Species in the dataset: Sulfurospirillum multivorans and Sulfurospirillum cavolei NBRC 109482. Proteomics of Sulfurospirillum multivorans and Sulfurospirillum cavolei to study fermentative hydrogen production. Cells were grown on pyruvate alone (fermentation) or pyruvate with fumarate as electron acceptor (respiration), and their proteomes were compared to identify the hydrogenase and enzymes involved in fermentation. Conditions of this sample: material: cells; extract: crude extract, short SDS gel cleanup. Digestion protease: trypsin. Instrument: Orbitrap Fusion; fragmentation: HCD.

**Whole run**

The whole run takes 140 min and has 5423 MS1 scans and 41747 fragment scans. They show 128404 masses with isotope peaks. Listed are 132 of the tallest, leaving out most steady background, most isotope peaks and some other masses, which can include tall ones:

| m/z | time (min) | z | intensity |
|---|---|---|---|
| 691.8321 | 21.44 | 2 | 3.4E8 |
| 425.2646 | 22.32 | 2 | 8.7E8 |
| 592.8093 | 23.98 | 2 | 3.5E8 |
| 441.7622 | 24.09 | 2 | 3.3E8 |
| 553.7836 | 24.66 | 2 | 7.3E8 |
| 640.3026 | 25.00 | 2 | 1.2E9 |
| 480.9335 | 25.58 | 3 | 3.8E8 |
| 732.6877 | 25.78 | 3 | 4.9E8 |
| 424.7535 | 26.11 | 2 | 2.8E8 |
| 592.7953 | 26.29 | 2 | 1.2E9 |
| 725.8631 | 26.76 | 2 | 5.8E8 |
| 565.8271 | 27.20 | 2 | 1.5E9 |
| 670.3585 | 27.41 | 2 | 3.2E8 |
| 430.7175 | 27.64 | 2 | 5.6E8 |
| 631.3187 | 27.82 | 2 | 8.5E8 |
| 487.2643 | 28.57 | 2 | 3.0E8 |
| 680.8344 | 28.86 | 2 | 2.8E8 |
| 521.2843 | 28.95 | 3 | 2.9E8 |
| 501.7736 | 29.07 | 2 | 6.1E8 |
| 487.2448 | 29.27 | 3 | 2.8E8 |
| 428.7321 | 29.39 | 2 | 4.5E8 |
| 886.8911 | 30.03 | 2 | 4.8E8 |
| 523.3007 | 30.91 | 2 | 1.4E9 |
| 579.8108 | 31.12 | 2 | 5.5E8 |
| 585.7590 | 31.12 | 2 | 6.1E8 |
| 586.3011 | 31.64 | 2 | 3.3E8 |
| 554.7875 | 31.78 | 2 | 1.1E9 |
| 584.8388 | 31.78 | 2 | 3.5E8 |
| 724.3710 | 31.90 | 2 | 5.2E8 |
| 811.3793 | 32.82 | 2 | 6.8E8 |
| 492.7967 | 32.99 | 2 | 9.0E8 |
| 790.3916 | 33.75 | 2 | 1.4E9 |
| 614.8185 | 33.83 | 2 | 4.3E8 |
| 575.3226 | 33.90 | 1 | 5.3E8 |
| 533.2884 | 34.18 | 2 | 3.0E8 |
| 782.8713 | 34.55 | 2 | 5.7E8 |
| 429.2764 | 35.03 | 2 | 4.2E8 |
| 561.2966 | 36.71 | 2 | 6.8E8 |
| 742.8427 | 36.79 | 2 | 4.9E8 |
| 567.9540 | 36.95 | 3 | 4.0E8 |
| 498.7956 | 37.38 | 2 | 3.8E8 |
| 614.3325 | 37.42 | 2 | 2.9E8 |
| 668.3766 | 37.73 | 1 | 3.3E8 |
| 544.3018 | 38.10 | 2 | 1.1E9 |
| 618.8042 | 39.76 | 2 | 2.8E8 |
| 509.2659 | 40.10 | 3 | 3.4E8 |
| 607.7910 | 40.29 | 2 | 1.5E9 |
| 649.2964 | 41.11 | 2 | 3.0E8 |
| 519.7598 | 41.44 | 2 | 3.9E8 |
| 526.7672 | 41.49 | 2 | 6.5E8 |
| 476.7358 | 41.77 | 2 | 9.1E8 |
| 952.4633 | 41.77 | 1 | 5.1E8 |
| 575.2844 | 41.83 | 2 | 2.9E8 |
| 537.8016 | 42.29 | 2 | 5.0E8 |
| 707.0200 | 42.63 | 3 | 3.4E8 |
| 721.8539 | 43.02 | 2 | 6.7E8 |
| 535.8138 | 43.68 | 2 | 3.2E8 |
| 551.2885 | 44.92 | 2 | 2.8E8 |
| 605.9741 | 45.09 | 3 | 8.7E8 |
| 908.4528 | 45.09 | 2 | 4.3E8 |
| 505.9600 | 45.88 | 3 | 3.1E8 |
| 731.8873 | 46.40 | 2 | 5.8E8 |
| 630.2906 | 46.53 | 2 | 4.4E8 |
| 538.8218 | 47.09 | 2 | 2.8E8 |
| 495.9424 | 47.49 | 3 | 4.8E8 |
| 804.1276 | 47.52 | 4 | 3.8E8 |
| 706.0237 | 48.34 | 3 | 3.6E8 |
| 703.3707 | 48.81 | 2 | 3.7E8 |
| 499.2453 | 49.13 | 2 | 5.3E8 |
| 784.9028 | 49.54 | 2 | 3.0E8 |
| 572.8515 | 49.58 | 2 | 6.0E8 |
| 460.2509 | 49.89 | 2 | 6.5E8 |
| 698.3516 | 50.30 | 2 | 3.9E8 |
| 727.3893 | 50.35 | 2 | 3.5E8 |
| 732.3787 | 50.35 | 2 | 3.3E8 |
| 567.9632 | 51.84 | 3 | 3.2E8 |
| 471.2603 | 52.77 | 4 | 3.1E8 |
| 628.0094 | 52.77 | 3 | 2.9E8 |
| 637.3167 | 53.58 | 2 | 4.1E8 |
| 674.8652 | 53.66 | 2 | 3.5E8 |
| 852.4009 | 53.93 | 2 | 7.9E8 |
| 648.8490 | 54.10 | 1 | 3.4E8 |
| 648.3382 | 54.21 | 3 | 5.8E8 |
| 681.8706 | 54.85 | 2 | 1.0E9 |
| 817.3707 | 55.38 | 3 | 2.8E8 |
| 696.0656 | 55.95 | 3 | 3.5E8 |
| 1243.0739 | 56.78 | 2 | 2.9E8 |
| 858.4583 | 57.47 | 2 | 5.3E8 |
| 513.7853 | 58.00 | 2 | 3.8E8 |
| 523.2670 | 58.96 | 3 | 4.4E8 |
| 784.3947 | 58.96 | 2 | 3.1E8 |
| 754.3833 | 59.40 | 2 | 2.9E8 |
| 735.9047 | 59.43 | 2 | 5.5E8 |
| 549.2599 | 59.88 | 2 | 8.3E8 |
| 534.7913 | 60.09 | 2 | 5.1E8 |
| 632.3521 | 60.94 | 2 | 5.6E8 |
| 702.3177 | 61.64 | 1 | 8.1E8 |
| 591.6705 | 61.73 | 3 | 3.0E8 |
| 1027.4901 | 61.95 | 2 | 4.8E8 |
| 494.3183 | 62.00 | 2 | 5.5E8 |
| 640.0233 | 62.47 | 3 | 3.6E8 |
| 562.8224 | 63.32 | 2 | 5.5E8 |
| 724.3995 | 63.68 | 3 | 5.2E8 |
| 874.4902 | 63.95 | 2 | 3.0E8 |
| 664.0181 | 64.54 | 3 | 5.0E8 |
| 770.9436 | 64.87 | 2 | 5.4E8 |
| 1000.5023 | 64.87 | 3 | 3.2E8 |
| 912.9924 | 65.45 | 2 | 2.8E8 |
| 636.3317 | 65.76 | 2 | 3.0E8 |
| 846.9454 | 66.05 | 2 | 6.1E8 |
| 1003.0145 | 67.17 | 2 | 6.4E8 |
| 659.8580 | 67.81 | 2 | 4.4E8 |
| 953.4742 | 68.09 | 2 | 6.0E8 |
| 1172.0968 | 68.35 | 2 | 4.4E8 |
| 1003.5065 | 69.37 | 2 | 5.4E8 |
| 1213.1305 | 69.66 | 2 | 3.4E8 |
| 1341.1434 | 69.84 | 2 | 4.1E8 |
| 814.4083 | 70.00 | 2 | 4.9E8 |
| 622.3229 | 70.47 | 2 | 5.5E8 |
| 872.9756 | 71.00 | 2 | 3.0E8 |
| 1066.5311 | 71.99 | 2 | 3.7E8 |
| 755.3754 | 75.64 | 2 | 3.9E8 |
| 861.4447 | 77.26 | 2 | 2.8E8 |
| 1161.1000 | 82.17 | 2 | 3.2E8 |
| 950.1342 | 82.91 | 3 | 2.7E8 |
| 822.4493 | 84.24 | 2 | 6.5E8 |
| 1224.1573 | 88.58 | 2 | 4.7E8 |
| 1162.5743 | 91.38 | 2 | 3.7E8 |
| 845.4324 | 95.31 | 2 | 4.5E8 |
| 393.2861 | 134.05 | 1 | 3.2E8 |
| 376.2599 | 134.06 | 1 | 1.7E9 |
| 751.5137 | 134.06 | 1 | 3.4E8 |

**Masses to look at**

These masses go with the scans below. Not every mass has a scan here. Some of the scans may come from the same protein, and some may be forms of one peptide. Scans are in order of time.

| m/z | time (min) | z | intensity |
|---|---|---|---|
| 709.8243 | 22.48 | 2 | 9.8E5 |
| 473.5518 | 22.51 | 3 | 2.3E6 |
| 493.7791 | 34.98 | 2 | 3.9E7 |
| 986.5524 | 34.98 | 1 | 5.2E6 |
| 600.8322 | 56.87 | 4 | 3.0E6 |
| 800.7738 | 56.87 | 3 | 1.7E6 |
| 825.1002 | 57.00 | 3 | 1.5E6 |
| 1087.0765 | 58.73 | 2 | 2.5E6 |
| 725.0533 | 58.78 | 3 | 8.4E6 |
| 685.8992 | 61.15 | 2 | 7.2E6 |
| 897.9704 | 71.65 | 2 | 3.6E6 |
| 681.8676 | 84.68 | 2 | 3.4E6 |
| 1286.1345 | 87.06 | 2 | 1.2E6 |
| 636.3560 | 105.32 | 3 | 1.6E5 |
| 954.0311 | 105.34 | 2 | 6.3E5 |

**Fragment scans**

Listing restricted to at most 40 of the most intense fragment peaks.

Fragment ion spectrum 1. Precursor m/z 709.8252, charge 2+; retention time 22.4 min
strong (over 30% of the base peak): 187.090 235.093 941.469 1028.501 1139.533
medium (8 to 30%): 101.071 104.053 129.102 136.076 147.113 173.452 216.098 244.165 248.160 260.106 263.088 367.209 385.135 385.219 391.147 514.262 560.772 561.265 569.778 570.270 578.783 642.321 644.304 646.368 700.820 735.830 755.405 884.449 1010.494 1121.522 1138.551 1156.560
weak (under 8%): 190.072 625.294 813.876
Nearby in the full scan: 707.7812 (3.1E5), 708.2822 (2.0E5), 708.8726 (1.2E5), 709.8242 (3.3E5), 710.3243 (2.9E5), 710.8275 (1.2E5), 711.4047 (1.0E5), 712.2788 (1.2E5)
Ion assignments:
147.113,y1 +K
248.160,y2 +T
385.219,y3 +H
514.262,y4 +E
642.321,y5 +Q
755.405,y6 +L
884.449,y7 +E
941.469,y8 +G
1028.501,y9 +S
1156.560,y10 +Q
578.783,y10^2+
644.304,y11^2+ +M
263.088,b2 +MM
391.147,b3 +Q
129.102,y1-18
367.209,y3-18
625.294,y5-17
1010.494,y9-18
1138.551,y10-18
1139.533,y10-17
569.778,y10-18^2+
570.270,y10-17^2+
235.093,a2
700.820,precursor-18^2+
216.098,internal-QS
260.106,internal-MQ
101.071,Q immonium
104.053,M immonium
Putative peptide: MMQSGELQEHTK (prob. 99%)

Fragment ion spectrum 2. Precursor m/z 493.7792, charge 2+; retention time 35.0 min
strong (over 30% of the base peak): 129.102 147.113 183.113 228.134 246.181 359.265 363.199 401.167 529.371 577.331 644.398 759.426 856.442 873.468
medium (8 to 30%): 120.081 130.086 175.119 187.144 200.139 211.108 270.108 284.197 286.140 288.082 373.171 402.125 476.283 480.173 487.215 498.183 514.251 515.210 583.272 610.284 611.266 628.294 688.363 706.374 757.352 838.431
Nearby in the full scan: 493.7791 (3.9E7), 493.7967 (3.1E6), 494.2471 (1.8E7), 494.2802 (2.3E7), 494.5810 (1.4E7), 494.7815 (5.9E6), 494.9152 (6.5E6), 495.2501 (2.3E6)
Ion assignments:
147.113,y1 +K
246.181,y2 +V
359.265,y3 +I
529.371,y5 +GI
644.398,y6 +D
759.426,y7 +D
873.468,y8 +N
228.134,b2 +LN
515.210,b5 +DDG
628.294,b6 +I
129.102,y1-18
130.086,y1-17
856.442,y8-17
211.108,b2-17
498.183,b5-17
610.284,b6-18
611.266,b6-17
200.139,a2
487.215,a5
284.197,internal-GII
286.140,internal-DGI
288.082,internal-DDG
401.167,internal-DDGI
402.125,internal-NDDG
Putative peptide: LNDDGIIVK (prob. 99%)
Probably co-isolated: ETKPGDFETLTSR [z=3] - y1 175.119, y3 363.199, y4 476.283, y5 577.331, y6 706.374

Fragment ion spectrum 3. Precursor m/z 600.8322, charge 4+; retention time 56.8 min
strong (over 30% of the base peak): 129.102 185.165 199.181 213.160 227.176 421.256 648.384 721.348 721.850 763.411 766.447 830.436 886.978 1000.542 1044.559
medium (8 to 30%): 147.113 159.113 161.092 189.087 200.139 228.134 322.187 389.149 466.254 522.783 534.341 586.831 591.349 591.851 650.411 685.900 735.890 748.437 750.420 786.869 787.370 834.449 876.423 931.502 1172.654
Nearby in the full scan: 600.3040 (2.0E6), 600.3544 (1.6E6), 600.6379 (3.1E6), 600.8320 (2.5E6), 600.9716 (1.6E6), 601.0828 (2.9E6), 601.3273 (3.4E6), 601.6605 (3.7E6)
Ion assignments:
147.113,y1 +K
1044.559,y9
522.783,y9^2+
1172.654,y10 +K
586.831,y10^2+
685.900,y12^2+ +VV
750.420,y13^2+ +E
830.436,y14^2+ +C(+57.02)
886.978,y15^2+ +I
1000.542,y18^2+ +GGL
213.160,b2 +VI
129.102,y1-18
185.165,a2
228.134,internal-GGL
389.149,internal-C(+57.02)EV
Putative peptide: VITSGGLIC(+57.02)EVVKPEEDSIKVK (prob. 90%)

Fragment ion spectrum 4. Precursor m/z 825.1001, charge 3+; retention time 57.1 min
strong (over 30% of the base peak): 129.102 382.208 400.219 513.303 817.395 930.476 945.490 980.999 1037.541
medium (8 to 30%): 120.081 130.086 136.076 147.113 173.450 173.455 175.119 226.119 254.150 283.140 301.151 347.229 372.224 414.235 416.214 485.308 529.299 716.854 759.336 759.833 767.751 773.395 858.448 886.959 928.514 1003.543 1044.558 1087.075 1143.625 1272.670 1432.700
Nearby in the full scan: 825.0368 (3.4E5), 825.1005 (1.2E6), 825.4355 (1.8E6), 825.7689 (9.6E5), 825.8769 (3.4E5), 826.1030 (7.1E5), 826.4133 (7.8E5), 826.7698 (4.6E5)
Ion assignments:
147.113,y1 +K
347.229,y3 +SI
817.395,y7
945.490,y8 +K
1044.558,y9 +V
1143.625,y10 +V
1272.670,y11 +E
1432.700,y12 +C(+57.02)
716.854,y12^2+
773.395,y13^2+ +I
858.448,y15^2+ +GL
886.959,y16^2+ +G
930.476,y17^2+ +S
980.999,y18^2+ +T
1037.541,y19^2+ +I
1087.075,y20^2+ +V
767.751,y21^3+ +K
301.151,b3 +GDK
400.219,b4 +V
513.303,b5 +I
928.514,b10
129.102,y1-18
130.086,y1-17
283.140,b3-18
382.208,b4-18
372.224,a4
485.308,a5
Putative peptide: GDKVITSGGLIC(+57.02)EVVKPEEDSIK (prob. 99%)

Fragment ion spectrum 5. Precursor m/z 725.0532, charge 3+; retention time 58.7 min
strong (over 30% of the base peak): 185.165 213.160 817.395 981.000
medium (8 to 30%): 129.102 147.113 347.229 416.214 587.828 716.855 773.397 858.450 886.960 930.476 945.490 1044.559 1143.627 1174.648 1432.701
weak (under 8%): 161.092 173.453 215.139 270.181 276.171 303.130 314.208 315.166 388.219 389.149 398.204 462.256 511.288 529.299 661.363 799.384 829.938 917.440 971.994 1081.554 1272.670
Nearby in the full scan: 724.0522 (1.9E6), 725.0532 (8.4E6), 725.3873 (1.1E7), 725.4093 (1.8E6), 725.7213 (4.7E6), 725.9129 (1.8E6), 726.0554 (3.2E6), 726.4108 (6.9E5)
Compared with scan 3, the neutral mass is about 227.16 Da lighter. Shared peaks include scan 3's b2 and y1. Shifted by that mass, divided by the ion's charge: scan 3's y9 to 817.395 (y7 here), y10 to 945.490 (y8 here), y14^2+ to 716.855 (y12^2+ here), y15^2+ to 773.397 (y13^2+ here), y18^2+ to 886.960 (y16^2+ here).
Ion assignments:
147.113,y1 +K
347.229,y3 +SI
462.256,y4 +D
817.395,y7 +PEE
945.490,y8 +K
1044.559,y9 +V
1143.627,y10 +V
1272.670,y11 +E
1432.701,y12 +C(+57.02)
716.855,y12^2+
773.397,y13^2+ +I
829.938,y14^2+ +L
858.450,y15^2+ +G
886.960,y16^2+ +G
930.476,y17^2+ +S
981.000,y18^2+ +T
213.160,b2 +VI
314.208,b3 +T
129.102,y1-18
799.384,y7-18
971.994,y18-18^2+
185.165,a2
215.139,internal-IT
303.130,internal-TSGG
315.166,internal-SGGL
389.149,internal-C(+57.02)EV
Putative peptide: VITSGGLIC(+57.02)EVVKPEEDSIK (prob. 99%)

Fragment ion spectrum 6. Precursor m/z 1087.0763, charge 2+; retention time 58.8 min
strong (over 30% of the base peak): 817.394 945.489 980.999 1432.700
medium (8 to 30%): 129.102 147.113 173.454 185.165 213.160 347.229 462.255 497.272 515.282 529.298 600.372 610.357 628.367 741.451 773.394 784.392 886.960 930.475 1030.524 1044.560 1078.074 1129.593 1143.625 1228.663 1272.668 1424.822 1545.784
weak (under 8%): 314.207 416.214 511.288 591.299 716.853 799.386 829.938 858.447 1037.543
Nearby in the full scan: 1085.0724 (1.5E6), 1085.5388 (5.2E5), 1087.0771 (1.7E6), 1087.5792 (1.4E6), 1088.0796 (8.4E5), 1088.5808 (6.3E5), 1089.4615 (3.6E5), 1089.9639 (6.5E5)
The same neutral mass as scan 5, at another charge and at about the same time. Shared peaks include that scan's y12, y12^2+, y13^2+, y14^2+, y15^2+, y16^2+, y17^2+ and y18^2+.
Ion assignments:
147.113,y1 +K
347.229,y3 +SI
462.255,y4 +D
591.299,y5 +E
817.394,y7 +PE
945.489,y8 +K
1044.560,y9 +V
1143.625,y10 +V
1272.668,y11 +E
1432.700,y12 +C(+57.02)
716.853,y12^2+
1545.784,y13 +I
773.394,y13^2+
829.938,y14^2+ +L
858.447,y15^2+ +G
886.960,y16^2+ +G
930.475,y17^2+ +S
980.999,y18^2+ +T
1037.543,y19^2+ +I
213.160,b2 +VI
314.207,b3 +T
515.282,b6 +SGG
628.367,b7 +L
741.451,b8 +I
1030.524,b10 +C(+57.02)E
1129.593,b11 +V
1228.663,b12 +V
129.102,y1-18
799.386,y7-18
497.272,b6-18
610.357,b7-18
185.165,a2
600.372,a7
1078.074,precursor-18^2+
Putative peptide: VITSGGLIC(+57.02)EVVKPEEDSIK (prob. 99%)

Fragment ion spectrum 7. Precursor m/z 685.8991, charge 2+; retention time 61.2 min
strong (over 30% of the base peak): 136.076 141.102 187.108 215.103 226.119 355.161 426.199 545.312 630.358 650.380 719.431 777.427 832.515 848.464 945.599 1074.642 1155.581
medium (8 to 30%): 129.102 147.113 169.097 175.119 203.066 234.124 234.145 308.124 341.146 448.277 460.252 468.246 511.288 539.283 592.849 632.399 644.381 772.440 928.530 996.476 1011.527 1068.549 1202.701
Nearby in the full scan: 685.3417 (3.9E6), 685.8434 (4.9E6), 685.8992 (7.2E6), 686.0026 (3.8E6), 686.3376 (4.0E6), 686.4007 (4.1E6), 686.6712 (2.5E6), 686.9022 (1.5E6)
Ion assignments:
147.113,y1 +K
234.145,y2 +S
448.277,y4 +TL
632.399,y6 +AL
719.431,y7 +S
832.515,y8 +I
945.599,y9 +I
1074.642,y10 +E
1202.701,y11 +Q
650.380,y12^2+ +P
169.097,b2 +AP
426.199,b4 +QE
539.283,b5 +I
129.102,y1-18
592.849,y11-18^2+
141.102,a2
511.288,a5
355.161,internal-PQE
468.246,internal-PQEI
Putative peptide: APQEIISALTLSK (prob. 99%)
Probably co-isolated: DVSGYAFGLGVER [z=2] - y1 175.119, b2 215.103, y4 460.252, y6 630.358, y7 777.427, y8 848.464, y9 1011.527, y10 1068.549, y11 1155.581

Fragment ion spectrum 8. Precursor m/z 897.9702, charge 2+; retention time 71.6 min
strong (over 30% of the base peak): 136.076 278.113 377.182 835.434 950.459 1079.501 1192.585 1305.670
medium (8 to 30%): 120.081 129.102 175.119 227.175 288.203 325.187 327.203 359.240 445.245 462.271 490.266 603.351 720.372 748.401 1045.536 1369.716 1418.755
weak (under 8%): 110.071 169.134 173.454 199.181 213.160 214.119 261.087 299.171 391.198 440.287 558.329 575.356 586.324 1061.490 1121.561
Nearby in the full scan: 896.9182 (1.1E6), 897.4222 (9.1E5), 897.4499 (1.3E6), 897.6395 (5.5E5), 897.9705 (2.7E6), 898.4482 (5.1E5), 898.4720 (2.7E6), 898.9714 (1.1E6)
Ion assignments:
175.119,y1 +R
288.203,y2 +L
359.240,y3 +A
748.401,y6 +PYE
835.434,y7 +S
950.459,y8 +D
1079.501,y9 +E
1192.585,y10 +L
1305.670,y11 +L
1418.755,y12 +I
278.113,b2 +YN
377.182,b3 +V
490.266,b4 +I
603.351,b5 +L
1061.490,y9-18
261.087,b2-17
586.324,b5-17
462.271,a4
575.356,a5
199.181,internal-IL-28
213.160,internal-VI
214.119,internal-NV
227.175,internal-IL
327.203,internal-NVI
440.287,internal-NVIL
136.076,Y immonium
Putative peptide: YNVILLEDSPYEALR (prob. 99%)

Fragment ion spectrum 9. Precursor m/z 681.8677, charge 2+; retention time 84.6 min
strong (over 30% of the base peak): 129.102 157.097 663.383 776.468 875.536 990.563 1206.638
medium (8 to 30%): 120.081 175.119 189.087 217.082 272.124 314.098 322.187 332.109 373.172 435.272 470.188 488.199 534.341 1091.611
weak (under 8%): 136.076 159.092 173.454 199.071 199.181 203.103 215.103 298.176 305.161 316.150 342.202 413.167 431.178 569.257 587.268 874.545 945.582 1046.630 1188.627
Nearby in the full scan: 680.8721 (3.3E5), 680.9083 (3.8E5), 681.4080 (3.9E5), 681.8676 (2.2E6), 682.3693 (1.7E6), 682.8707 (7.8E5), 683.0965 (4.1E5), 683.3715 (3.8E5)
Ion assignments:
175.119,y1 +R
322.187,y2 +F
435.272,y3 +L
534.341,y4 +V
663.383,y5 +E
776.468,y6 +L
875.536,y7 +V
990.563,y8 +D
1091.611,y9 +T
1206.638,y10 +D
157.097,b2 +GV
272.124,b3 +D
373.172,b4 +T
488.199,b5 +D
587.268,b6 +V
1188.627,b11
305.161,y2-17
470.188,b5-18
569.257,b6-18
129.102,a2
189.087,internal-DT-28
199.071,internal-DT-18
215.103,internal-VD
217.082,internal-DT
314.098,internal-DTD-18
316.150,internal-VDT
332.109,internal-DTD
342.202,internal-VLE
431.178,internal-VDTD
120.081,F immonium
Putative peptide: GVDTDVLEVLFR (prob. 99%)

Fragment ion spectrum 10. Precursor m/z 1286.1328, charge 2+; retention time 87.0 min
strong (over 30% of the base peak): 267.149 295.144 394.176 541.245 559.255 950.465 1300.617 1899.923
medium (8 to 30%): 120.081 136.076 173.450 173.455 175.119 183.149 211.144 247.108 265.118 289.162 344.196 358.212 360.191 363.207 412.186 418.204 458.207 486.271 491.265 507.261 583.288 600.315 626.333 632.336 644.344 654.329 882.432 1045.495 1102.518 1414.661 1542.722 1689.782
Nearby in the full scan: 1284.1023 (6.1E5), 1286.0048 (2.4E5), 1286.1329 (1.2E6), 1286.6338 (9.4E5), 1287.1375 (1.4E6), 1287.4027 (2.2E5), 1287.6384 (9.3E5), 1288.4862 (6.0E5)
Ion assignments:
175.119,y1 +R
289.162,y2 +N
418.204,y3 +E
632.336,y5 +TL
882.432,y7 +SY
1045.495,y8 +Y
1102.518,y9 +G
1300.617,y11 +PT
1414.661,y12 +N
1542.722,y13 +Q
1689.782,y14 +F
1899.923,y16 +PI
950.465,y16^2+
295.144,b2 +FF
458.207,b3 +Y
559.255,b4 +T
541.245,b4-18
654.329,b5-18
267.149,a2
183.149,internal-IP-28
211.144,internal-IP
247.108,internal-YT-18
265.118,internal-YT
358.212,internal-PIF
394.176,internal-FYT-18
412.186,internal-FYT
486.271,internal-PIFQ
600.315,internal-PIFQN
120.081,F immonium
136.076,Y immonium
Putative peptide: FFYTIPIFQNPTGYSYTLENR (prob. 99%)

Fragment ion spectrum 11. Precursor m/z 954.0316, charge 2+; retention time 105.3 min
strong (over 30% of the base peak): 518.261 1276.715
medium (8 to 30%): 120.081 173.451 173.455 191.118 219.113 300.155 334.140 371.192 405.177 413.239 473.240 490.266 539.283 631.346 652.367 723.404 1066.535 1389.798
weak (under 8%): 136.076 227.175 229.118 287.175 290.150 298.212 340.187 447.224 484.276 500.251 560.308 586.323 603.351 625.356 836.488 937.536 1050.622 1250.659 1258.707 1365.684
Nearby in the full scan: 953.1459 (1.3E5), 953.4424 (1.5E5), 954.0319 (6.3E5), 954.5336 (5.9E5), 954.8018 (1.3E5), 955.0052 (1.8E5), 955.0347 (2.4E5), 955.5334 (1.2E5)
Ion assignments:
539.283,y5
652.367,y6 +L
723.404,y7 +A
836.488,y8 +I
937.536,y9 +T
1050.622,y10 +L
1276.715,y12 +PE
1389.798,y13 +L
219.113,b2 +AF
290.150,b3 +A
405.177,b4 +D
518.261,b5 +L
631.346,b6 +L
1258.707,y12-18
500.251,b5-18
191.118,a2
490.266,a5
603.351,a6
227.175,internal-LL
229.118,internal-DL
298.212,internal-IAL
300.155,internal-ADL
334.140,internal-FAD
340.187,internal-LPE
413.239,internal-ADLL
447.224,internal-FADL
625.356,internal-PELTIA
120.081,F immonium
Putative peptide: AFADLLPELTIALGTFSK (prob. 99%)

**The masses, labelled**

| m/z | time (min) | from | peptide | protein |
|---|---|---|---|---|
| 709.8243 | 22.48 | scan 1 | MMQSGELQEHTK | Aspartate aminotransferase family protein (A0AA86AMM7) |
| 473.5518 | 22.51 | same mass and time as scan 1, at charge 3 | MMQSGELQEHTK | Aspartate aminotransferase family protein (A0AA86AMM7) |
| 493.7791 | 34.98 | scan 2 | LNDDGIIVK | Sec translocon accessory complex subunit YajC (A0AA86APY2) |
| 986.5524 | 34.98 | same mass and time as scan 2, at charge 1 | LNDDGIIVK | Sec translocon accessory complex subunit YajC (A0AA86APY2) |
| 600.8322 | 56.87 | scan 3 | VITSGGLIC(+57.02)EVVKPEEDSIKVK | Sec translocon accessory complex subunit YajC (A0AA86APY2) |
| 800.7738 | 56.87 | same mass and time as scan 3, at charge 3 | VITSGGLIC(+57.02)EVVKPEEDSIKVK | Sec translocon accessory complex subunit YajC (A0AA86APY2) |
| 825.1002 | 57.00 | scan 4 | GDKVITSGGLIC(+57.02)EVVKPEEDSIK | Sec translocon accessory complex subunit YajC (A0AA86APY2) |
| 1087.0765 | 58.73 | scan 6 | VITSGGLIC(+57.02)EVVKPEEDSIK | Sec translocon accessory complex subunit YajC (A0AA86APY2) |
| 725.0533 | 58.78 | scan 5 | VITSGGLIC(+57.02)EVVKPEEDSIK | Sec translocon accessory complex subunit YajC (A0AA86APY2) |
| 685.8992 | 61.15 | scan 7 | APQEIISALTLSK | Aspartate aminotransferase family protein (A0AA86AMM7) |
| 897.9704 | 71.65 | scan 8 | YNVILLEDSPYEALR | Aspartate aminotransferase family protein (A0AA86AMM7) |
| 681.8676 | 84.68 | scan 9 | GVDTDVLEVLFR | Aspartate aminotransferase family protein (A0AA86AMM7) |
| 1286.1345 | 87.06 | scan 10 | FFYTIPIFQNPTGYSYTLENR | Aspartate aminotransferase family protein (A0AA86AMM7) |
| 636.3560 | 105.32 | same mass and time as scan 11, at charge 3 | AFADLLPELTIALGTFSK | Aspartate aminotransferase family protein (A0AA86AMM7) |
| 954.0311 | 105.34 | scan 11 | AFADLLPELTIALGTFSK | Aspartate aminotransferase family protein (A0AA86AMM7) |

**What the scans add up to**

- Scans 1, 7, 8, 9, 10 and 11: 6 peptides of Aspartate aminotransferase family protein (SMUL_2283, A0AA86AMM7). These scans cover residues 144-155, 161-181, 191-205, 213-230, 243-255 and 273-284 of its 386 residues.
- Scans 2, 3, 4, 5 and 6: 4 peptides of Sec translocon accessory complex subunit YajC (SMUL_2260, A0AA86APY2). These scans cover residues 46-79 of its 91 residues.